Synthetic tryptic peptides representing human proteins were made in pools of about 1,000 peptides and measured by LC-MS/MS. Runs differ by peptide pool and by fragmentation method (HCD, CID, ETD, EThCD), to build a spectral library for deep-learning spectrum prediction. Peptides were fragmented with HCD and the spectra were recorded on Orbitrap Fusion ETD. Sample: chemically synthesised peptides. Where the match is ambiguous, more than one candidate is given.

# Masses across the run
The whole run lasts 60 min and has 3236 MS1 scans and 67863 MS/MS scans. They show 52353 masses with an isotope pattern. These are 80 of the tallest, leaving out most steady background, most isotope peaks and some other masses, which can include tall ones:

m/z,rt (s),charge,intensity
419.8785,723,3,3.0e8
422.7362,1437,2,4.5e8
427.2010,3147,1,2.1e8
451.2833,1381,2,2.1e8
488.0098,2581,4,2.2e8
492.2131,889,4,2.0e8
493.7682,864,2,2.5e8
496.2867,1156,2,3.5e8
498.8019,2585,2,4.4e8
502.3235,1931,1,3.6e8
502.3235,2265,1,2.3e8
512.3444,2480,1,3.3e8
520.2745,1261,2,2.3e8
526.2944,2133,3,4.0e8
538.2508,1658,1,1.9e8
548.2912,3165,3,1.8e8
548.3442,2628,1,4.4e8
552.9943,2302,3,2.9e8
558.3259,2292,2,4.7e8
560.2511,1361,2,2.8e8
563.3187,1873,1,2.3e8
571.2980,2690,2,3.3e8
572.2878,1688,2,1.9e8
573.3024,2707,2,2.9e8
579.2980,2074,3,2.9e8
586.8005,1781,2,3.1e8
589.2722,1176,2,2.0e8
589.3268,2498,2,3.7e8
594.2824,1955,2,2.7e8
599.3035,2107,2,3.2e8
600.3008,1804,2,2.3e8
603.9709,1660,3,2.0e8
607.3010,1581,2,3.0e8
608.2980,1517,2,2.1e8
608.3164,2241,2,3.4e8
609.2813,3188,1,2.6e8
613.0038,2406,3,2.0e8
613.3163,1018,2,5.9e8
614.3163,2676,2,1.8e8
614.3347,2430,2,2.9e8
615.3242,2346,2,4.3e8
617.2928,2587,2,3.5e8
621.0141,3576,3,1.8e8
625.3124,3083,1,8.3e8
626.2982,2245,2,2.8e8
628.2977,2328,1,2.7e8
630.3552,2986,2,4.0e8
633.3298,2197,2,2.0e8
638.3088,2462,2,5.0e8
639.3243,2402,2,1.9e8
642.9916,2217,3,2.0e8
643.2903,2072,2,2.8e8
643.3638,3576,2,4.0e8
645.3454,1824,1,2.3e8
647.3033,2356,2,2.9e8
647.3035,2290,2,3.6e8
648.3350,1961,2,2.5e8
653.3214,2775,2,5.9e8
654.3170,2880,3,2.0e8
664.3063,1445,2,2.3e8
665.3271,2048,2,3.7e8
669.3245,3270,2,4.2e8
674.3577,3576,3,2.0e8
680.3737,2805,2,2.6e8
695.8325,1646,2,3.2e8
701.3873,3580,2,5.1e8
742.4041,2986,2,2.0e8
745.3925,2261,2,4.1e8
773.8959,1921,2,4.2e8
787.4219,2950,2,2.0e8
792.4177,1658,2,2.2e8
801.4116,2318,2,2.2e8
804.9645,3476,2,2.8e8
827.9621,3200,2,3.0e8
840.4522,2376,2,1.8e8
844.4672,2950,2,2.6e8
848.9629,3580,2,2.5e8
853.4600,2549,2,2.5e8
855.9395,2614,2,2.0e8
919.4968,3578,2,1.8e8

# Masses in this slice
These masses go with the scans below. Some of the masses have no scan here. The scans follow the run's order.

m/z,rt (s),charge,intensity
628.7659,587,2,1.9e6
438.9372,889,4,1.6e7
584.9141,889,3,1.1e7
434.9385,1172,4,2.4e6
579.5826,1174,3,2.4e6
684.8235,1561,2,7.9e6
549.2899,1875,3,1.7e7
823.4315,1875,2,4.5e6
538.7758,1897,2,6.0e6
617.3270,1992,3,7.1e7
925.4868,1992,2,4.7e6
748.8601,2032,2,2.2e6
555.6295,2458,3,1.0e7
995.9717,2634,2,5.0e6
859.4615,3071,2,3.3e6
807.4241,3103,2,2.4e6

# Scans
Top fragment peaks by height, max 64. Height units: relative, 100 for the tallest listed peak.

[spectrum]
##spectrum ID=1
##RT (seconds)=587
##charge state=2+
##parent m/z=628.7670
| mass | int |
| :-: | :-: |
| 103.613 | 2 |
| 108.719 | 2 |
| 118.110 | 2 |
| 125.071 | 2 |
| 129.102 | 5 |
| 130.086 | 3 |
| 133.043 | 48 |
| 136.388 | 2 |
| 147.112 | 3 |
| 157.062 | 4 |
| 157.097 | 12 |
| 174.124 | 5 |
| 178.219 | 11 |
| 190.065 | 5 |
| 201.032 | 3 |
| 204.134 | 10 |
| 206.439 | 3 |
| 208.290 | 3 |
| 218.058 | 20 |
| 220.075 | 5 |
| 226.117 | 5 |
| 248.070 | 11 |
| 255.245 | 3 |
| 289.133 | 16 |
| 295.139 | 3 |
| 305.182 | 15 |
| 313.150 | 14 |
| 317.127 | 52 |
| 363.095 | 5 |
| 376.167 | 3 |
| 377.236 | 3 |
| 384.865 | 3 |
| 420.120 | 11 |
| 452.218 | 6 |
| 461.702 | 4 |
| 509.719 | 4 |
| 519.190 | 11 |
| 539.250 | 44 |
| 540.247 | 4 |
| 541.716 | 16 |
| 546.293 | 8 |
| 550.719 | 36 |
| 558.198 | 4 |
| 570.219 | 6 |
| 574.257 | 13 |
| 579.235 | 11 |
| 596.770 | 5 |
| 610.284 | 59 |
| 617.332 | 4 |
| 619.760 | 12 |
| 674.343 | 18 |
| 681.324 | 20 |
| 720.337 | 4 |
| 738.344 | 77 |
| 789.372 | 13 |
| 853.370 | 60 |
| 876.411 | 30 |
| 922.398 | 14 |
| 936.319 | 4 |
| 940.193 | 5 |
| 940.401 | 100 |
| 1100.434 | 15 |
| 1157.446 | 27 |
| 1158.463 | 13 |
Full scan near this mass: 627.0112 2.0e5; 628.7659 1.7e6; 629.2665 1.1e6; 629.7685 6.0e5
Annotation:
- 129.102: a2
- 130.086: y1-NH3
- 133.043: immonium C(cam)
- 147.112: y1
- 157.097: b2
- 204.134: y2
- 220.075: internal C[Carbamidomethyl]S-CO
- 248.070: internal C[Carbamidomethyl]S
- 289.133: a3
- 305.182: y3
- 317.127: b3
- 363.095: internal C[Carbamidomethyl]SD
- 420.120: internal C[Carbamidomethyl]SDG
- 452.218: y4
- 461.702: y10-H2O++
- 519.190: b5
- 539.250: y5
- 540.247: y5 iso1
- 541.716: y11-H2O++
- 546.293: y6-CH4SO
- 550.719: y11++
- 558.198: b6-H2O
- 596.770: precursor-CH4SO++
- 610.284: y6
- 617.332: y7-CH4SO
- 619.760: precursor-H2O++
- 674.343: y8-CH4SO
- 681.324: y7
- 720.337: y8-H2O
- 738.344: y8
- 789.372: y9-CH4SO
- 853.370: y9
- 876.411: y10-CH4SO
- 922.398: y10-H2O
- 940.401: y10
- 1100.434: y11
Candidate: GVC[Carbamidomethyl]SDGAASM[Oxidation]TGK
Chance of being right: 99%

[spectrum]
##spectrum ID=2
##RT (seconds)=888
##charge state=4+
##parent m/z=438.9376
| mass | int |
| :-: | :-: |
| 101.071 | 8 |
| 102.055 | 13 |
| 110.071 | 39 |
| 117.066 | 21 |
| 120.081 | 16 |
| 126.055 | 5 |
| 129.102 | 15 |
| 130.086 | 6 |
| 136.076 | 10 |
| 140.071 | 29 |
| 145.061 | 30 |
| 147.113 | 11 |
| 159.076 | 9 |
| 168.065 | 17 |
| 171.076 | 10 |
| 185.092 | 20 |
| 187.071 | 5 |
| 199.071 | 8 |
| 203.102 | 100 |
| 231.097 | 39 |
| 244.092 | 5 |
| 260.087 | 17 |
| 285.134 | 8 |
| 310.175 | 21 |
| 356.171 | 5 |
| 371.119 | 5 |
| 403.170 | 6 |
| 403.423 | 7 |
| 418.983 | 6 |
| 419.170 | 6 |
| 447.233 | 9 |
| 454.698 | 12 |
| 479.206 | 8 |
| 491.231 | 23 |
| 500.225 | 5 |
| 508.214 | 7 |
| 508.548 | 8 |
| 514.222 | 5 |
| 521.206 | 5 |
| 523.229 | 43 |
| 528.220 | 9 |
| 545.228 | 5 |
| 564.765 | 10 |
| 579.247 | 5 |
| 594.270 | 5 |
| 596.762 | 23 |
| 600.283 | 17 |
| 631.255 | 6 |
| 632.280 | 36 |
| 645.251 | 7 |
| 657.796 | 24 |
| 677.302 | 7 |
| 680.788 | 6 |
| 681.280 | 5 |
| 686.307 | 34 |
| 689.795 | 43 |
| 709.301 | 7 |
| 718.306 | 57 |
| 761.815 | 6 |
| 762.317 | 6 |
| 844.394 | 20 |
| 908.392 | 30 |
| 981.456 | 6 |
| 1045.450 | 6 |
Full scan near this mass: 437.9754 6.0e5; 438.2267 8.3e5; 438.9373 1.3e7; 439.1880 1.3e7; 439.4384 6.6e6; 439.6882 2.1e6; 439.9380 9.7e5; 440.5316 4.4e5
Annotation:
- 101.071: immonium Q
- 102.055: immonium E
- 110.071: immonium H
- 117.066: internal SG-CO
- 120.081: immonium F
- 129.102: y1-H2O
- 130.086: y1-NH3
- 136.076: immonium Y
- 145.061: internal SG
- 147.113: y1
- 159.076: internal DA-CO
- 187.071: internal DA
- 203.102: a2
- 231.097: b2
- 244.092: internal GDA
- 260.087: internal SGD
- 285.134: internal FH
- 310.175: y2
- 356.171: internal AFH
- 447.233: y3
- 454.698: y7++
- 479.206: y12+++
- 491.231: y8-CH4SO++
- 508.214: y13+++
- 508.548: y13+++ iso1
- 514.222: y8-H2O++
- 523.229: y8++
- 564.765: y9-CH4SO++
- 594.270: y4
- 596.762: y9++
- 600.283: y10-CH4SO++
- 632.280: y10++
- 657.796: y11-CH4SO++
- 680.788: y11-H2O++
- 681.280: y11-NH3++
- 686.307: y12-CH4SO++
- 689.795: y11++
- 709.301: y12-H2O++
- 718.306: y12++
- 761.815: y13++
- 762.317: y13++ iso1
- 844.394: y7-CH4SO
- 908.392: y7
- 981.456: y8-CH4SO
- 1045.450: y8
Candidate: TESGDAFHGEQM[Oxidation]HYK
Chance of being right: 99%

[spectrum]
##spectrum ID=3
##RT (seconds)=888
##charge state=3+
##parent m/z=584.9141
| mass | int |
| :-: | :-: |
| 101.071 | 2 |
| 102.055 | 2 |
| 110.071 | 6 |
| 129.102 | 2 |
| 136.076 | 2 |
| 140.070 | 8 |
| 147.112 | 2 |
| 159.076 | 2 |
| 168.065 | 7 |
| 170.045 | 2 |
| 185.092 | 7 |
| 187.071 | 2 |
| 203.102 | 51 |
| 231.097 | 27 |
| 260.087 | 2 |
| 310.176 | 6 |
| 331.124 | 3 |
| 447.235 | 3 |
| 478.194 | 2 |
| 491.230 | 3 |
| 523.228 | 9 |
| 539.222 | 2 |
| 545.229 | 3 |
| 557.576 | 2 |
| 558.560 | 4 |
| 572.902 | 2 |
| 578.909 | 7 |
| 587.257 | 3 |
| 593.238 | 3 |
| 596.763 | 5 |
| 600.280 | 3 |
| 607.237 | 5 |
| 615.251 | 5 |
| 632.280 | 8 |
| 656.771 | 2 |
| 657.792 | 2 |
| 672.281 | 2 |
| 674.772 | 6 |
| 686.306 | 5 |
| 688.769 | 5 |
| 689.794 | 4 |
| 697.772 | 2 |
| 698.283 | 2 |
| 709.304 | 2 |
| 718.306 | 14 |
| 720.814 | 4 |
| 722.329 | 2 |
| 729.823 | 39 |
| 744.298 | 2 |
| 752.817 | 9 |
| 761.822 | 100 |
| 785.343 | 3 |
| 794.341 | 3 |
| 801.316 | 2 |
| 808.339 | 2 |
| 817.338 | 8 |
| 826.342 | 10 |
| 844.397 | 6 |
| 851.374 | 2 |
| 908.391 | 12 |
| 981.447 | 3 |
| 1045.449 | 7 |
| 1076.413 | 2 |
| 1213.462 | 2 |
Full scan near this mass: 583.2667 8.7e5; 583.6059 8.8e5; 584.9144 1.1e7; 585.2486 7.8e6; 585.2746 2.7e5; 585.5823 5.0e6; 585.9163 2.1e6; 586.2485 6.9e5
The same neutral mass as scan 2, at another charge and at about the same time. Shared peaks include scan 2's y7, y8, y8++, y9++, y10++, y11++, y12++ and y13++.
Annotation:
- 101.071: immonium Q
- 102.055: immonium E
- 110.071: immonium H
- 129.102: y1-H2O
- 136.076: immonium Y
- 147.112: y1
- 159.076: internal DA-CO
- 187.071: internal DA
- 203.102: a2
- 231.097: b2
- 260.087: internal SGD
- 310.176: y2
- 331.124: internal SGDA
- 447.235: y3
- 491.230: y8-CH4SO++
- 523.228: y8++
- 578.909: precursor-H2O+++
- 596.763: y9++
- 600.280: y10-CH4SO++
- 632.280: y10++
- 657.792: y11-CH4SO++
- 686.306: y12-CH4SO++
- 689.794: y11++
- 709.304: y12-H2O++
- 718.306: y12++
- 722.329: y5
- 729.823: y13-CH4SO++
- 752.817: y13-H2O++
- 761.822: y13++
- 794.341: y14-CH4SO++
- 817.338: y14-H2O++
- 826.342: y14++
- 844.397: y7-CH4SO
- 851.374: y6
- 908.391: y7
- 981.447: y8-CH4SO
- 1045.449: y8
Candidate: TESGDAFHGEQM[Oxidation]HYK
Chance of being right: 99%

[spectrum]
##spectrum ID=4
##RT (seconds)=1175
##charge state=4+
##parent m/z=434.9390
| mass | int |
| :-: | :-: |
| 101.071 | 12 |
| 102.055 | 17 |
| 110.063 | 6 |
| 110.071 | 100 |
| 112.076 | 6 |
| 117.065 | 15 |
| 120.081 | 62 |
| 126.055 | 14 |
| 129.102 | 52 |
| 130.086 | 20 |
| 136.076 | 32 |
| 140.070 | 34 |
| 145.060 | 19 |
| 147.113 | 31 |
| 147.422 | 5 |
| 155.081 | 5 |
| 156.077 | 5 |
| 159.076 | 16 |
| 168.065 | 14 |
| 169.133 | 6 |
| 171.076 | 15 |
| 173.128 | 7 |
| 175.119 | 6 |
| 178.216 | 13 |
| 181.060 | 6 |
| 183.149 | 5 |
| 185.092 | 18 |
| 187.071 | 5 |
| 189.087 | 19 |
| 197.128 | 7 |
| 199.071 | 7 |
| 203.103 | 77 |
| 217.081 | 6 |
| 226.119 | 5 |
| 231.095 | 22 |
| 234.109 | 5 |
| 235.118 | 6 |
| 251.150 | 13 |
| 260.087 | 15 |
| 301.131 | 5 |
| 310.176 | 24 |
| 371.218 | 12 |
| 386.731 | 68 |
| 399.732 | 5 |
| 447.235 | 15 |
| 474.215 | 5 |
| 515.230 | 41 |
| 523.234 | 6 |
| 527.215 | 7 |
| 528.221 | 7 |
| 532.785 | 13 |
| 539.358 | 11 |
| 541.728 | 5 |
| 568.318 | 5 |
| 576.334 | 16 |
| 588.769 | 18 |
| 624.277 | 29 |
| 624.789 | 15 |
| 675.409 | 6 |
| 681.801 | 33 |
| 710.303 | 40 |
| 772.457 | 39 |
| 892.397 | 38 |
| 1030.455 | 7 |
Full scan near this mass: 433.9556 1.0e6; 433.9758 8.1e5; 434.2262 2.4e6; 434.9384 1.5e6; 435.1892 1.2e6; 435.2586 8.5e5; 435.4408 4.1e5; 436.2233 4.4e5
Compared with scan 3, the neutral mass is about 15.99 Da lighter. Recurring here: that scan's b2, y1, y2 and y3. Shifted by that mass, divided by the ion's charge: scan 3's y7 to 892.397, y8++ to 515.230, y9++ to 588.769, y10++ to 624.277, y11++ to 681.801.
Annotation:
- 101.071: immonium Q
- 102.055: immonium E
- 110.071: immonium H
- 117.065: internal SG-CO
- 120.081: immonium F
- 129.102: y1-H2O
- 130.086: y1-NH3
- 136.076: immonium Y
- 145.060: internal SG
- 147.113: y1
- 159.076: internal DA-CO
- 187.071: internal DA
- 189.087: internal ES-CO
- 199.071: internal ES-H2O
- 203.103: a2
- 217.081: internal ES
- 231.095: b2
- 260.087: internal SGD
- 301.131: internal HY
- 310.176: y2
- 447.235: y3
- 515.230: y8++
- 588.769: y9++
- 624.277: y10++
- 624.789: y10++ iso1
- 681.801: y11++
- 710.303: y12++
- 892.397: y7
Candidate: TESGDAFHGEQMHYK
Chance of being right: 99%

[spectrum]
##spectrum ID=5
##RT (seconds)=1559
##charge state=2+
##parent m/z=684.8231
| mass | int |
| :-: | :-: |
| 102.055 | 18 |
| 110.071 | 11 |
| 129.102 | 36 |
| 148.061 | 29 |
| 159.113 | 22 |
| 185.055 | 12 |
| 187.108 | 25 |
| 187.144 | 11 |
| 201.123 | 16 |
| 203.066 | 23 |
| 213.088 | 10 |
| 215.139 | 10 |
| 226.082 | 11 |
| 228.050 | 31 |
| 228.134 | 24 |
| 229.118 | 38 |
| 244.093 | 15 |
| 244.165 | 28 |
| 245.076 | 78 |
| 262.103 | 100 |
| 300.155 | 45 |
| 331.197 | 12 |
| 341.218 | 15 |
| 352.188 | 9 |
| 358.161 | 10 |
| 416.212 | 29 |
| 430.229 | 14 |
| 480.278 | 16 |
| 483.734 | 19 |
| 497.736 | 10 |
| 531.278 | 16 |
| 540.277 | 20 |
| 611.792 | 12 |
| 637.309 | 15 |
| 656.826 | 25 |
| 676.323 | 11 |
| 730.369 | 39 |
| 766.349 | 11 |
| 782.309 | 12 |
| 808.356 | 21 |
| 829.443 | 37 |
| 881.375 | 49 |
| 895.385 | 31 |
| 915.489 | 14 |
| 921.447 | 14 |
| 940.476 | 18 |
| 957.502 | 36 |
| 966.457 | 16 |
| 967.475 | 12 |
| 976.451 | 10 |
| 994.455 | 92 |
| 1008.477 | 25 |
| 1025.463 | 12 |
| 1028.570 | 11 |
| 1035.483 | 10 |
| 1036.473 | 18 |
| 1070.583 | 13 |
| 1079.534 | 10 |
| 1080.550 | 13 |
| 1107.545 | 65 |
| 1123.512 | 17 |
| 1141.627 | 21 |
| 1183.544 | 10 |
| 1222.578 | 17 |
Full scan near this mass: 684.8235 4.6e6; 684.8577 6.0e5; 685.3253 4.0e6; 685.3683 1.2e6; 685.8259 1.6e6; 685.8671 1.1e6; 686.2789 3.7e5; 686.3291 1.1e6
Annotation:
- 102.055: immonium E
- 110.071: immonium H
- 148.061: y1
- 159.113: a2
- 187.108: b2
- 244.093: y2-H2O
- 245.076: y2-NH3
- 262.103: y2
- 341.218: internal LLN
- 358.161: y3-NH3
- 497.736: b10++
- 637.309: b7
- 766.349: b8
- 881.375: b9
- 966.457: a10
- 967.475: a10 iso1
- 976.451: b10-H2O
- 994.455: b10
- 1107.545: b11
Candidate: VSGGQAHEDLLNE
Chance of being right: 99%

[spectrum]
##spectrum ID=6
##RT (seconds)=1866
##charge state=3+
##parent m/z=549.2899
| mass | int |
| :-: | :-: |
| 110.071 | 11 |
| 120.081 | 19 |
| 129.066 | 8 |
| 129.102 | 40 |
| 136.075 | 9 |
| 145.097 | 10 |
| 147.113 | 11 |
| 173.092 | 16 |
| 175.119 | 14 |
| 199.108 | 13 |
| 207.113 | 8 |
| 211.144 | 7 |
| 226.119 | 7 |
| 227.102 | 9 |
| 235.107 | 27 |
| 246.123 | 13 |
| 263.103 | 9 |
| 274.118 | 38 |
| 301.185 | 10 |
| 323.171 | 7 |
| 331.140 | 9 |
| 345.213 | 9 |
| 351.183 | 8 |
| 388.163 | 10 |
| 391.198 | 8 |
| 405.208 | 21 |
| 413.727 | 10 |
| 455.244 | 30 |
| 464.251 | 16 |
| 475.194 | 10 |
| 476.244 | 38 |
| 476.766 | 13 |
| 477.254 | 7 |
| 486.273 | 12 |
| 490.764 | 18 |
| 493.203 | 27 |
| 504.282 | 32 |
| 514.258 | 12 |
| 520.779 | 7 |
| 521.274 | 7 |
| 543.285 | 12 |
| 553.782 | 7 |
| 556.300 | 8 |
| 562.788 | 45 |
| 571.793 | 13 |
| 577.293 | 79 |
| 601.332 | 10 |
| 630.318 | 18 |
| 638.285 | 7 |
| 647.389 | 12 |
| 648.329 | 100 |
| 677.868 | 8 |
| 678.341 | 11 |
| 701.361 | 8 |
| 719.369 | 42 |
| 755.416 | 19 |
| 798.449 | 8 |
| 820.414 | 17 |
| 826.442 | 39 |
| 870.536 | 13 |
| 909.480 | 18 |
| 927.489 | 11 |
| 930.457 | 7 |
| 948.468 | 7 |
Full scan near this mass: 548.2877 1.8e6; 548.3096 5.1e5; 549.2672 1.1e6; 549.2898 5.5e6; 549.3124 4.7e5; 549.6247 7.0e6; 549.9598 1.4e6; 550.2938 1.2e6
Annotation:
- 120.081: immonium F
- 129.066: internal GA
- 145.097: internal AT-CO
- 173.092: internal AT
- 175.119: y1
- 211.144: internal LP
- 226.119: internal PGA
- 235.107: a2
- 263.103: b2
- 323.171: internal PPGA
- 351.183: y7-H2O++
- 391.198: b3
- 405.208: y3
- 413.727: b8++
- 455.244: b9-H2O++
- 464.251: b9++
- 476.244: y4
- 477.254: y4 iso1
- 486.273: b4-H2O
- 490.764: b10-H2O++
- 504.282: b4
- 514.258: y11-H2O++
- 543.285: precursor-H2O+++
- 562.788: y12-H2O++
- 571.793: y12++
- 577.293: y5
- 601.332: b5
- 630.318: y6-H2O
- 648.329: y6
- 701.361: y7-H2O
- 719.369: y7
- 755.416: b7
- 798.449: a8
- 820.414: y8
- 826.442: b8
- 909.480: b9-H2O
- 927.489: b9
- 930.457: y10-H2O
- 948.468: y10
Candidate: DFKLPPGATAATATER
Chance of being right: 99%

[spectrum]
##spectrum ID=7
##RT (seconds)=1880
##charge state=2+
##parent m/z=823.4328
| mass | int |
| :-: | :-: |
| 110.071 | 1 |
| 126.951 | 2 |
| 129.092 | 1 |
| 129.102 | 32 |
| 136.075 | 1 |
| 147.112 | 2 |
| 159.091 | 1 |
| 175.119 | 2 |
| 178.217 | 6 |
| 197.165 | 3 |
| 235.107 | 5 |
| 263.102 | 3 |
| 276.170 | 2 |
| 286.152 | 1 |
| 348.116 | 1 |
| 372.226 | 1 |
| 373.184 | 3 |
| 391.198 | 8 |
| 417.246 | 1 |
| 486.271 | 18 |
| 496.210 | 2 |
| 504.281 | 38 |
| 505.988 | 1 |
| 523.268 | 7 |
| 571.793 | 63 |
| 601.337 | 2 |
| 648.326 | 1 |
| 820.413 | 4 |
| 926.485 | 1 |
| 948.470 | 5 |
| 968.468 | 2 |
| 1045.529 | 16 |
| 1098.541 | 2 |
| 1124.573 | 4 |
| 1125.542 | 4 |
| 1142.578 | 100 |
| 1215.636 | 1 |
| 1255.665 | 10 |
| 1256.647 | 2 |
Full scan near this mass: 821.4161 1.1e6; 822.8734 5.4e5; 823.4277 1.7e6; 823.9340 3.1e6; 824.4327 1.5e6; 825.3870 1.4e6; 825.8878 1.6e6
Same neutral mass as scan 6, in a different charge state and at about the same time. Shared peaks include that scan's b3, b4, b5, y1, y6, y8, y10 and y12++.
Annotation:
- 175.119: y1
- 235.107: a2
- 263.102: b2
- 276.170: internal FK
- 286.152: y2-H2O
- 373.184: b3-H2O
- 391.198: b3
- 486.271: b4-H2O
- 504.281: b4
- 523.268: y11++
- 571.793: y12++
- 601.337: b5
- 648.326: y6
- 820.413: y8
- 948.470: y10
- 1045.529: y11
- 1124.573: y12-H2O
- 1125.542: y12-NH3
- 1142.578: y12
- 1255.665: y13
Candidate: DFKLPPGATAATATER
Chance of being right: 99%

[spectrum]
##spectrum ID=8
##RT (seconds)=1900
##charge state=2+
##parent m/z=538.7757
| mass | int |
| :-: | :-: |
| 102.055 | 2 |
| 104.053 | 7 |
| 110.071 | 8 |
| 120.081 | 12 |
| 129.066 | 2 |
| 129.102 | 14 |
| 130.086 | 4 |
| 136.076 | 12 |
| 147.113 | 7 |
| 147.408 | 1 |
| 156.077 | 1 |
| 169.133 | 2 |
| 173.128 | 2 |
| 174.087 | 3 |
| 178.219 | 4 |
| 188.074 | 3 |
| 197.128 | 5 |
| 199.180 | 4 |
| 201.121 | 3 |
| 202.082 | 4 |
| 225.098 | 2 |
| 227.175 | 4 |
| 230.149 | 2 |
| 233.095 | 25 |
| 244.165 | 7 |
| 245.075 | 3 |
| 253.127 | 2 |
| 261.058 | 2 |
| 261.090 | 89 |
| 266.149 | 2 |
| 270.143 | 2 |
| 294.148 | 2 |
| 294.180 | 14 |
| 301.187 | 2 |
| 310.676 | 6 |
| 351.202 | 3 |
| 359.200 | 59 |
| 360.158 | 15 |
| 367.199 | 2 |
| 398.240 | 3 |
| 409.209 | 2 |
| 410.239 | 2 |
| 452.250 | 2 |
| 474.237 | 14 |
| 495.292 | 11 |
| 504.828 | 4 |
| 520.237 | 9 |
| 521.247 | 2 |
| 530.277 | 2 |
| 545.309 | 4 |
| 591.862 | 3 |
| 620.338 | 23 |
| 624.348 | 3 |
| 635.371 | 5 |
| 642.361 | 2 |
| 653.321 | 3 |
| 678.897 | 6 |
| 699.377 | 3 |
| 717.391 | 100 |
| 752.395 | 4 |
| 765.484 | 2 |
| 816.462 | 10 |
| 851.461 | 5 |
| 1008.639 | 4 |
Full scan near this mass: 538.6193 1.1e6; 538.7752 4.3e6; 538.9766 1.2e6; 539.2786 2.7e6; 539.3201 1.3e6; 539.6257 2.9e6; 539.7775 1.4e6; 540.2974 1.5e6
Annotation:
- 102.055: immonium E
- 104.053: immonium M
- 120.081: immonium F
- 169.133: internal VP-CO
- 197.128: internal VP
- 230.149: internal TK
- 233.095: a2
- 261.090: b2
- 266.149: internal PPA
- 270.143: internal PAT
- 294.180: internal VPP
- 301.187: internal ATK
- 310.676: y6++
- 351.202: y3
- 359.200: y7++
- 360.158: b3
- 367.199: internal PPAT
- 398.240: internal PATK
- 452.250: y4
- 495.292: internal PPATK
- 545.309: internal PATKF
- 620.338: y6
- 642.361: internal PPATKF
- 699.377: y7-H2O
- 717.391: y7
- 816.462: y8
Candidate: MEVPPATKFG
Chance of being right: 99%

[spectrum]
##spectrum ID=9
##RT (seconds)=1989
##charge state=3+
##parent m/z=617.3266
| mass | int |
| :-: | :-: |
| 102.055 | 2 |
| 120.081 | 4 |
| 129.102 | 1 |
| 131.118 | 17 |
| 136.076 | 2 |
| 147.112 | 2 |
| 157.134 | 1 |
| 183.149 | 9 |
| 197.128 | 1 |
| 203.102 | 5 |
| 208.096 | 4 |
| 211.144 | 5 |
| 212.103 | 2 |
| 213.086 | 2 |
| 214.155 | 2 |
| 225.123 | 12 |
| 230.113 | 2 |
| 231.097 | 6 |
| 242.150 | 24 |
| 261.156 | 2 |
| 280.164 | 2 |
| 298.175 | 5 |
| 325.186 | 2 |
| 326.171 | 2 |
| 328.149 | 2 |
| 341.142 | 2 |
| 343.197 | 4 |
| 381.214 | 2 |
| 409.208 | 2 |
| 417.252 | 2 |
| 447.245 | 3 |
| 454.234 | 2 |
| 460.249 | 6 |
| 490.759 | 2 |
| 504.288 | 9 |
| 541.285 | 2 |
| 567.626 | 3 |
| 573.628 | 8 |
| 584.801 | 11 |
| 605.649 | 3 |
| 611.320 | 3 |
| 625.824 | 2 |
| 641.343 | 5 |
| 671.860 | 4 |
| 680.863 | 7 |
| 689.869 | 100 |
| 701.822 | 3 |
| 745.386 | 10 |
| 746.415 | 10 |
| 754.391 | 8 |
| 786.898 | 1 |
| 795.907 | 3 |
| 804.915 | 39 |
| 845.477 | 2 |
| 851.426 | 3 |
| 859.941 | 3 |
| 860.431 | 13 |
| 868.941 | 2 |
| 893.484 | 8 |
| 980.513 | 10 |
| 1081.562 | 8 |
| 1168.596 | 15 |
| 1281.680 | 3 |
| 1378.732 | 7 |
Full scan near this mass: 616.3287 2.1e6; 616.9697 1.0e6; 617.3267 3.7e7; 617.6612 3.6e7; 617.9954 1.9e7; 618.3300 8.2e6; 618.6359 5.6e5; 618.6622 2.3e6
Annotation:
- 102.055: immonium E
- 120.081: immonium F
- 129.102: y1-H2O
- 147.112: y1
- 183.149: internal PL-CO
- 203.102: internal TE-CO
- 211.144: internal PL
- 212.103: internal QT-H2O
- 213.086: internal TE-H2O
- 214.155: a2
- 225.123: b2-NH3
- 230.113: internal QT
- 231.097: internal TE
- 242.150: b2
- 261.156: y2
- 280.164: internal PLS-H2O
- 298.175: internal PLS
- 325.186: b3-H2O
- 326.171: b3-NH3
- 328.149: internal TEP
- 343.197: b3
- 417.252: y3
- 447.245: y7++
- 454.234: b4-H2O
- 490.759: y8++
- 504.288: y4
- 541.285: y9++
- 584.801: y10++
- 611.320: precursor-H2O+++
- 641.343: y11++
- 680.863: y12-H2O++
- 689.869: y12++
- 745.386: y13-H2O++
- 746.415: y6
- 754.391: y13++
- 786.898: b14-NH3++
- 795.907: y14-H2O++
- 804.915: y14++
- 859.941: y15-H2O++
- 860.431: y15-NH3++
- 868.941: y15++
- 893.484: y7
- 980.513: y8
- 1081.562: y9
- 1168.596: y10
- 1281.680: y11
- 1378.732: y12
Candidate: LQTEPLSTSFEISRNK
Chance of being right: 99%

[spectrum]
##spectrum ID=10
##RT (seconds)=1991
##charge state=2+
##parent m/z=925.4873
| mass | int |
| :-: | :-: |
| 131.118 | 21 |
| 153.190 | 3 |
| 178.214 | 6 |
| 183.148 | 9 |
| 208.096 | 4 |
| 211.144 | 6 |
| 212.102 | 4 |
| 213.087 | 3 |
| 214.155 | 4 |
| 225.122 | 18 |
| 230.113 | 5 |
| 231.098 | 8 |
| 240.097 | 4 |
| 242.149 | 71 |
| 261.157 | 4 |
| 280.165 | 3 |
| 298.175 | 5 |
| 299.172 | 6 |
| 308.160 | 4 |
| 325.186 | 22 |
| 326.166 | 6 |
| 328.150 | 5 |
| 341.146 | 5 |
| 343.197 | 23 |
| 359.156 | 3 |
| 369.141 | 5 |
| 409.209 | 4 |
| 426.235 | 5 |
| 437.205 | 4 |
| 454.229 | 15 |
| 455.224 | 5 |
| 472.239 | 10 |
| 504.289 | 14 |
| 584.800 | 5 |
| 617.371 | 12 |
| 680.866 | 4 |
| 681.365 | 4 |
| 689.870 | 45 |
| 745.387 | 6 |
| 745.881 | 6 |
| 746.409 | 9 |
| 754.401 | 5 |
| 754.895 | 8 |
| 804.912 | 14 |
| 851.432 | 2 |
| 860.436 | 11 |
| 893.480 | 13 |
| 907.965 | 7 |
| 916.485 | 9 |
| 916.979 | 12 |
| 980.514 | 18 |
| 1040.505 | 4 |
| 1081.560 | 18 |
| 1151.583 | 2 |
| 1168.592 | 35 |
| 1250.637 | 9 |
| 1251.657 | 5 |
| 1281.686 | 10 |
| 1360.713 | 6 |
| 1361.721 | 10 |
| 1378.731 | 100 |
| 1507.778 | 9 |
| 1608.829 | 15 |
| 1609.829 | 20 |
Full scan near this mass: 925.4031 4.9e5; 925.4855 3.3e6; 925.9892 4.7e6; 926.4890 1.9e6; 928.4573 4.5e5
The same neutral mass as scan 9, at another charge and at about the same time. Recurring here: that scan's y8, y9, y10, y10++, y11, y12, y12++ and y14++.
Annotation:
- 183.148: internal PL-CO
- 211.144: internal PL
- 212.102: internal QT-H2O
- 213.087: internal TE-H2O
- 214.155: a2
- 225.122: b2-NH3
- 230.113: internal QT
- 231.098: internal TE
- 242.149: b2
- 261.157: y2
- 280.165: internal PLS-H2O
- 298.175: internal PLS
- 325.186: b3-H2O
- 328.150: internal TEP
- 341.146: internal QTE-H2O
- 343.197: b3
- 359.156: internal QTE
- 454.229: b4-H2O
- 472.239: b4
- 504.289: y4
- 584.800: y10++
- 617.371: y5
- 680.866: y12-H2O++
- 681.365: y12-H2O++ iso1
- 689.870: y12++
- 745.387: y13-H2O++
- 745.881: y13-NH3++
- 746.409: y6
- 804.912: y14++
- 860.436: y15-NH3++
- 893.480: y7
- 916.485: precursor-H2O++
- 916.979: precursor-NH3++
- 980.514: y8
- 1081.560: y9
- 1168.592: y10
- 1281.686: y11
- 1360.713: y12-H2O
- 1361.721: y12-H2O iso1
- 1378.731: y12
- 1507.778: y13
- 1608.829: y14
- 1609.829: y14 iso1
Candidate: LQTEPLSTSFEISRNK
Chance of being right: 99%

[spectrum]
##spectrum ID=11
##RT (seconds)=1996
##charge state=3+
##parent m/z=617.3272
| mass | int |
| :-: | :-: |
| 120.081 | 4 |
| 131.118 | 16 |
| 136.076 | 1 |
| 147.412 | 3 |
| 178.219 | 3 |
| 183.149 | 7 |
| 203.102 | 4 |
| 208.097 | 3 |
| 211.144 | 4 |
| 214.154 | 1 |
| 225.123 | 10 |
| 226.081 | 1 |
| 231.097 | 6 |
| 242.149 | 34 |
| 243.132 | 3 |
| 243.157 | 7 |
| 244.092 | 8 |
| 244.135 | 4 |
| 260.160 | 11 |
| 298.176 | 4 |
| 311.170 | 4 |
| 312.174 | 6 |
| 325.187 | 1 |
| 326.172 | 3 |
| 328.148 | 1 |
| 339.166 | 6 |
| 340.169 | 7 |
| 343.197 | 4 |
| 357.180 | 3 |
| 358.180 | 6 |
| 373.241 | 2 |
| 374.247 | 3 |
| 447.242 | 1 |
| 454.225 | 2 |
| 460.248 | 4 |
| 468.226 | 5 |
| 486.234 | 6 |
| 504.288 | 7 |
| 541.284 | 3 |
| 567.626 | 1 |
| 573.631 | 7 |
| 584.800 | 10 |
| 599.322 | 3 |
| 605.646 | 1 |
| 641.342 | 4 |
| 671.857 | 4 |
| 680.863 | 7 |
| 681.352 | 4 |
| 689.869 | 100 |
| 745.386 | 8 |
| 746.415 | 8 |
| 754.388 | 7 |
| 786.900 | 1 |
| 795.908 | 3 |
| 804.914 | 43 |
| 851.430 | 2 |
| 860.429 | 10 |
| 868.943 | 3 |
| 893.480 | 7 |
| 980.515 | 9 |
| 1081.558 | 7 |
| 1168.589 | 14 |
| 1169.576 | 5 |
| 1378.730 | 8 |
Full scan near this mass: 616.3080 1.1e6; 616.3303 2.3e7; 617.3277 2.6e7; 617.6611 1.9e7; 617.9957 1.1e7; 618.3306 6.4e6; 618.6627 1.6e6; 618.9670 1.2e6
The same neutral mass as scan 10, in a different charge state and at about the same time. Recurring here: scan 10's y7, y8, y9, y10, y10++, y12, y12++ and y14++.
Annotation:
- 120.081: immonium F
- 183.149: internal PL-CO
- 203.102: internal TE-CO
- 211.144: internal PL
- 214.154: a2
- 225.123: b2-NH3
- 231.097: internal TE
- 242.149: b2
- 243.132: internal EI
- 243.157: b2 iso1
- 244.135: internal SR
- 298.176: internal PLS
- 325.187: b3-H2O
- 326.172: b3-NH3
- 328.148: internal TEP
- 340.169: internal SRN-H2O
- 343.197: b3
- 358.180: internal SRN
- 447.242: y7++
- 454.225: b4-H2O
- 504.288: y4
- 541.284: y9++
- 584.800: y10++
- 641.342: y11++
- 680.863: y12-H2O++
- 681.352: y12-NH3++
- 689.869: y12++
- 745.386: y13-H2O++
- 746.415: y6
- 754.388: y13++
- 786.900: b14-NH3++
- 795.908: y14-H2O++
- 804.914: y14++
- 860.429: y15-NH3++
- 868.943: y15++
- 893.480: y7
- 980.515: y8
- 1081.558: y9
- 1168.589: y10
- 1169.576: y10 iso1
- 1378.730: y12
Candidate: LQTEPLSTSFEISRNK
Chance of being right: 99%

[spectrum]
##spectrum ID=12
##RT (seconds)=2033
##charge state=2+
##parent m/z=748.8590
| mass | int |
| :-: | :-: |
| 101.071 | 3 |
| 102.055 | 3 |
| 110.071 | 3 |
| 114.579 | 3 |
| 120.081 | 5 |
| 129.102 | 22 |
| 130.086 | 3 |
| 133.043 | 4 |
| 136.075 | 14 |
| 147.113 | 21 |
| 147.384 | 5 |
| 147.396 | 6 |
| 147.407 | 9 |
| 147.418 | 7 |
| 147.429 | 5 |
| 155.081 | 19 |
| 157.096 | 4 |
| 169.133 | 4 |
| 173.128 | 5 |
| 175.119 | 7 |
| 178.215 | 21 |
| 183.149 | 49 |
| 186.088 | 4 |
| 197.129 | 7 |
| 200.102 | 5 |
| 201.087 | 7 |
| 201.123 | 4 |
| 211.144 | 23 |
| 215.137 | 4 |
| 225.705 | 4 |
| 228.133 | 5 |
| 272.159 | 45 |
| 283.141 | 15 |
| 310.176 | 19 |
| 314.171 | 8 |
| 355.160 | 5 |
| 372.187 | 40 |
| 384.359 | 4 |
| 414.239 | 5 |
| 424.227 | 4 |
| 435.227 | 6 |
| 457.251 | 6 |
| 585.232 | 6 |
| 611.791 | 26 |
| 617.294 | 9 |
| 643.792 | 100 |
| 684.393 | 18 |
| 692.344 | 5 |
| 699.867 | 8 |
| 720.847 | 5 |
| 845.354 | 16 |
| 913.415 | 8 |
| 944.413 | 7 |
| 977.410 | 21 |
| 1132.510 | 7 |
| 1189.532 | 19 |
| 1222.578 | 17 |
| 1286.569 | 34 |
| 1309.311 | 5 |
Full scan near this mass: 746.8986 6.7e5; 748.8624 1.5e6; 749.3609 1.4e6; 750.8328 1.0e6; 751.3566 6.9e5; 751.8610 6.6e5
Annotation:
- 129.102: y1-H2O
- 130.086: y1-NH3
- 133.043: immonium C(cam)
- 136.075: immonium Y
- 147.113: y1
- 155.081: internal PG
- 173.128: internal TV-CO
- 183.149: a2
- 201.123: internal TV
- 211.144: b2
- 310.176: y2
- 585.232: y4
- 611.791: y11-CH4SO++
- 643.792: y11++
- 845.354: y6
- 944.413: y7
- 1132.510: y9
- 1189.532: y10
- 1222.578: y11-CH4SO
- 1286.569: y11
Candidate: PLPGSTVM[Oxidation]LC[Carbamidomethyl]DYK
Chance of being right: 99%

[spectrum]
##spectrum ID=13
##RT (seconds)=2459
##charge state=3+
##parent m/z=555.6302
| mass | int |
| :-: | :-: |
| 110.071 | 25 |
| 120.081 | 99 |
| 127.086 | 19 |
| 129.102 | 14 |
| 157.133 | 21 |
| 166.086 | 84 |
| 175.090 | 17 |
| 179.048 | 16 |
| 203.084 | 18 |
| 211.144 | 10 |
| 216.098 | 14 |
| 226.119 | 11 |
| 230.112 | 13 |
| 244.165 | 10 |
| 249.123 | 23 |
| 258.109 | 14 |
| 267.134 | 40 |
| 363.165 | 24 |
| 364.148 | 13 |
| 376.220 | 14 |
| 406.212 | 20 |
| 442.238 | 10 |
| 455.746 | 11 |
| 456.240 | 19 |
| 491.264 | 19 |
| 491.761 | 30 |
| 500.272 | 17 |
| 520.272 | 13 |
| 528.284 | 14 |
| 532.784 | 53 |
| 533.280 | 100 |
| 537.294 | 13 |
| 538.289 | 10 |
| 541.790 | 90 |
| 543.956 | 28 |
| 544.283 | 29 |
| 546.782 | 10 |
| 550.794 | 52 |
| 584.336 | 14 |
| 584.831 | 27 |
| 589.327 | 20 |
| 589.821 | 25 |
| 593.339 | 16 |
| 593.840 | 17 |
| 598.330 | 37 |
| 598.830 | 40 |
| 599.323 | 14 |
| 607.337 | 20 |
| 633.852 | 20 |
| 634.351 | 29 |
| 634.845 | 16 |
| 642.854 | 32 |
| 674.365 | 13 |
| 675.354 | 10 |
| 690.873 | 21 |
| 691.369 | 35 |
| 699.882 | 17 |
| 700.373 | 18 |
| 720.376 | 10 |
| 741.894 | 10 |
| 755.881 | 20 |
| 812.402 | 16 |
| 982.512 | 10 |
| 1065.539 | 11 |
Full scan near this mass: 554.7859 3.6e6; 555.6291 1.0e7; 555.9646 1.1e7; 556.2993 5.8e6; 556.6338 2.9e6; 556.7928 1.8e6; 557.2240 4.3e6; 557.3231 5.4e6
Annotation:
- 110.071: immonium H
- 120.081: immonium F
- 166.086: y1
- 216.098: internal NT
- 230.112: a2
- 249.123: y2-H2O
- 258.109: b2
- 267.134: y2
- 363.165: y3-H2O
- 364.148: y3-NH3
- 406.212: b7-H2O++
- 442.238: b4
- 455.746: b8-H2O++
- 456.240: b8-NH3++
- 491.264: b9-H2O++
- 491.761: b9-NH3++
- 500.272: b9++
- 537.294: b5-H2O
- 538.289: b5-NH3
- 541.790: b10-H2O++
- 546.782: y10-H2O++
- 550.794: b10++
- 598.330: b11-H2O++
- 598.830: b11-NH3++
- 599.323: b11-NH3++ iso1
- 607.337: b11++
- 633.852: b12-H2O++
- 634.351: b12-NH3++
- 634.845: b12-NH3++ iso1
- 642.854: b12++
- 674.365: b6-H2O
- 675.354: b6-NH3
- 690.873: b13-H2O++
- 691.369: b13-NH3++
- 699.882: b13++
- 700.373: b13++ iso1
- 741.894: b14-NH3++
- 812.402: b7-NH3
- 982.512: b9-NH3
Candidate: QEALLHHVATIANTF
Chance of being right: 99%

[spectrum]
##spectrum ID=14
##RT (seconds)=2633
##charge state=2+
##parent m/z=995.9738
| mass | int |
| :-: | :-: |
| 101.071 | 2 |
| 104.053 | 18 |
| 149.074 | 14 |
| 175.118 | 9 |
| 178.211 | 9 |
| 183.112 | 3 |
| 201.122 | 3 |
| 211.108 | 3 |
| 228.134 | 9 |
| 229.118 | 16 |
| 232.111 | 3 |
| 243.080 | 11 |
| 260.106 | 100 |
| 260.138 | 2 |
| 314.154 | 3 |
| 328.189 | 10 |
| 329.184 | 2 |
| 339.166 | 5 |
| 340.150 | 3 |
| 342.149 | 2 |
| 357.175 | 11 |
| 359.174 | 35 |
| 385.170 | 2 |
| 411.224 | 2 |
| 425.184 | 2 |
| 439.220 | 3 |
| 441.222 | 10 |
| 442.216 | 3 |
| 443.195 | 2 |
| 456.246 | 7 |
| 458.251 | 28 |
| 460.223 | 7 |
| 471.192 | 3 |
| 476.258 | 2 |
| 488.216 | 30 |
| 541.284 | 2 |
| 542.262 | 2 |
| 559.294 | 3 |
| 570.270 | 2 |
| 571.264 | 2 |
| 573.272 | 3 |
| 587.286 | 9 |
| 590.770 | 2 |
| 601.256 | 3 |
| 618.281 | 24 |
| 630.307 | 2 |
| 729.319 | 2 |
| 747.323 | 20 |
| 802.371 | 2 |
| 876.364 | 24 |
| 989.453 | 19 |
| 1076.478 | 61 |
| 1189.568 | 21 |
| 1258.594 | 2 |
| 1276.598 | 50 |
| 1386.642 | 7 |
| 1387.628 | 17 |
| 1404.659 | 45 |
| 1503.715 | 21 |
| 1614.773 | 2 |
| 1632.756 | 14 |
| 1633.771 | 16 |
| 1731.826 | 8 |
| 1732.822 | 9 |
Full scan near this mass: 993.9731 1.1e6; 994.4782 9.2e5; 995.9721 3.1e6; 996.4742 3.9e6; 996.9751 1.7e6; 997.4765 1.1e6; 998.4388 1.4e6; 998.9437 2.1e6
Annotation:
- 101.071: immonium Q
- 104.053: immonium M
- 175.118: y1
- 183.112: internal SL-H2O
- 201.122: internal SL
- 211.108: internal VE-H2O
- 228.134: internal QV
- 229.118: internal VE
- 232.111: a2
- 243.080: b2-NH3
- 260.106: b2
- 328.189: internal VEV
- 329.184: internal QSL
- 339.166: internal QVE-H2O
- 342.149: b3-NH3
- 357.175: internal QVE
- 359.174: b3
- 441.222: y3-NH3
- 456.246: internal QVEV
- 458.251: y3
- 460.223: a4
- 471.192: b4-NH3
- 488.216: b4
- 559.294: a5
- 587.286: b5
- 601.256: y4-NH3
- 618.281: y4
- 729.319: y5-H2O
- 747.323: y5
- 802.371: b7
- 876.364: y6
- 989.453: y7
- 1076.478: y8
- 1189.568: y9
- 1258.594: y10-H2O
- 1276.598: y10
- 1386.642: y11-H2O
- 1387.628: y11-NH3
- 1404.659: y11
- 1503.715: y12
- 1632.756: y13
- 1633.771: y13 iso1
- 1731.826: y14
- 1732.822: y14 iso1
Candidate: MQVEVQSLSLEEC[Carbamidomethyl]PWR
Chance of being right: 99%

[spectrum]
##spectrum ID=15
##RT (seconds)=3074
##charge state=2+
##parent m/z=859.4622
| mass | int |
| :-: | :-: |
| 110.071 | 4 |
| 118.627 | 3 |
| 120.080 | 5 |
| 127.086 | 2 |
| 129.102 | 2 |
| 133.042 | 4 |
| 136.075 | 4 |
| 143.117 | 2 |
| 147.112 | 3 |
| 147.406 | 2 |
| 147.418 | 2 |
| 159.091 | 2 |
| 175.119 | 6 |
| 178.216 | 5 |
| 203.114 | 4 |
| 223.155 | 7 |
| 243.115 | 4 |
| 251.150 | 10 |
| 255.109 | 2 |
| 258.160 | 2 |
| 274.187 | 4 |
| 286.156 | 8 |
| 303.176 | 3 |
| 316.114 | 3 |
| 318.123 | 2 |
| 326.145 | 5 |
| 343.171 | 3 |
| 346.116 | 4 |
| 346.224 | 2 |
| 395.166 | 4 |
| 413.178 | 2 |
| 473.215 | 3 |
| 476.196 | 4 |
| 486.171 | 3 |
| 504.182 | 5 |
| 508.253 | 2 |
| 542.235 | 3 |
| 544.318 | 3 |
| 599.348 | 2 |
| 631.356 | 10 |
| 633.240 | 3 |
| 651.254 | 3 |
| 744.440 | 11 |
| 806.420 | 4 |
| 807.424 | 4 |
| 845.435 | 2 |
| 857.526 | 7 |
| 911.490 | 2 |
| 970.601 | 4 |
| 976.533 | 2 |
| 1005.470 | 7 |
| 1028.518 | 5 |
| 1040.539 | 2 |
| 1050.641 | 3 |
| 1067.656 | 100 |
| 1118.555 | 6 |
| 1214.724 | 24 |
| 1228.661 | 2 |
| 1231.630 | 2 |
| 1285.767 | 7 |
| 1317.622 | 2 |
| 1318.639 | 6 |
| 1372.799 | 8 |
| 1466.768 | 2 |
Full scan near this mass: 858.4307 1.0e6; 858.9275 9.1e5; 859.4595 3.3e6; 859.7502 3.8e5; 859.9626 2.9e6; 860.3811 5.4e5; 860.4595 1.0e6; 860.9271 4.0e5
Annotation:
- 120.080: immonium F
- 133.042: immonium C(cam)
- 175.119: y1
- 286.156: y3-NH3
- 303.176: y3
- 318.123: a4
- 346.116: b4
- 476.196: a6
- 486.171: b6-H2O
- 504.182: b6
- 544.318: y5
- 599.348: y11-NH3++
- 631.356: y6
- 633.240: b7-H2O
- 651.254: b7
- 744.440: y7
- 857.526: y8
- 970.601: y9
- 1050.641: y10-NH3
- 1067.656: y10
- 1214.724: y11
- 1285.767: y12
- 1372.799: y13
Candidate: AGGC[Carbamidomethyl]SAFPLLLSQLGAR
Chance of being right: 90%

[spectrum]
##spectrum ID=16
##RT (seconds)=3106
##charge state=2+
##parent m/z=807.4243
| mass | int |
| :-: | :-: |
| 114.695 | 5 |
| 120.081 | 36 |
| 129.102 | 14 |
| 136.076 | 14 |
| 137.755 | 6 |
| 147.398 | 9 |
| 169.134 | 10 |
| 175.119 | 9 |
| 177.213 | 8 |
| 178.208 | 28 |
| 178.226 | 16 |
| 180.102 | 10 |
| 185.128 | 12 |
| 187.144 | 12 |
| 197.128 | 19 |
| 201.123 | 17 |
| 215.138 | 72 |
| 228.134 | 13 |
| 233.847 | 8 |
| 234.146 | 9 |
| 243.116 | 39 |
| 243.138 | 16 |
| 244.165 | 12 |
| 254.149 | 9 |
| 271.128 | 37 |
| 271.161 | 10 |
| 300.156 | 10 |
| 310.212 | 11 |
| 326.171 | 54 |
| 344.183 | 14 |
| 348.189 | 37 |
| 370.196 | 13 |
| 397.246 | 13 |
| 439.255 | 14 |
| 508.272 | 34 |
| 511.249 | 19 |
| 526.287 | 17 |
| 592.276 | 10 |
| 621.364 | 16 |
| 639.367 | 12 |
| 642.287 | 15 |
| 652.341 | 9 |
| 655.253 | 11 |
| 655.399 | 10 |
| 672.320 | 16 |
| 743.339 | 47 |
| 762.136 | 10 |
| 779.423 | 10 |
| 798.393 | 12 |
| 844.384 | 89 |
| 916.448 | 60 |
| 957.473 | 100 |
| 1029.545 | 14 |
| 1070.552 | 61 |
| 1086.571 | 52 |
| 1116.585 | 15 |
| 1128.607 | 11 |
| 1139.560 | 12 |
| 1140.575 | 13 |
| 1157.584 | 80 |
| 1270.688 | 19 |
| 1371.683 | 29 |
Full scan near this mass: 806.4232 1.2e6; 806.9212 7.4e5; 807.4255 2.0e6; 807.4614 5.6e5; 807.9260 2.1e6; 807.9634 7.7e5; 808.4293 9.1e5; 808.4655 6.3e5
Annotation:
- 129.102: y1-H2O
- 136.076: immonium Y
- 201.123: internal LS
- 215.138: a2
- 234.146: y2
- 243.138: b2
- 326.171: b3-H2O
- 344.183: b3
- 348.189: y3
- 439.255: b4-H2O
- 511.249: y4
- 526.287: b5-H2O
- 639.367: b6-H2O
- 642.287: y5
- 743.339: y6
- 844.384: y7
- 957.473: y8
- 1070.552: y9
- 1139.560: y10-H2O
- 1140.575: y10-NH3
- 1157.584: y10
- 1270.688: y11
Candidate: ELTLSLLTTMYNSK
Chance of being right: 99%

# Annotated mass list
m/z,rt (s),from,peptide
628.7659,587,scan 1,GVC[Carbamidomethyl]SDGAASM[Oxidation]TGK
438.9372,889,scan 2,TESGDAFHGEQM[Oxidation]HYK
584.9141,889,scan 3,TESGDAFHGEQM[Oxidation]HYK
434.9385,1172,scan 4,TESGDAFHGEQMHYK
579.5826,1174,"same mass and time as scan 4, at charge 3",TESGDAFHGEQMHYK
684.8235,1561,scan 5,VSGGQAHEDLLNE
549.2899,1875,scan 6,DFKLPPGATAATATER
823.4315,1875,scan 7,DFKLPPGATAATATER
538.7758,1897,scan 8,MEVPPATKFG
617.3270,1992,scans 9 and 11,LQTEPLSTSFEISRNK
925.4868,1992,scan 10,LQTEPLSTSFEISRNK
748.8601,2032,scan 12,PLPGSTVM[Oxidation]LC[Carbamidomethyl]DYK
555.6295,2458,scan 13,QEALLHHVATIANTF
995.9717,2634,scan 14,MQVEVQSLSLEEC[Carbamidomethyl]PWR
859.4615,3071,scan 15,AGGC[Carbamidomethyl]SAFPLLLSQLGAR
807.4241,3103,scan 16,ELTLSLLTTMYNSK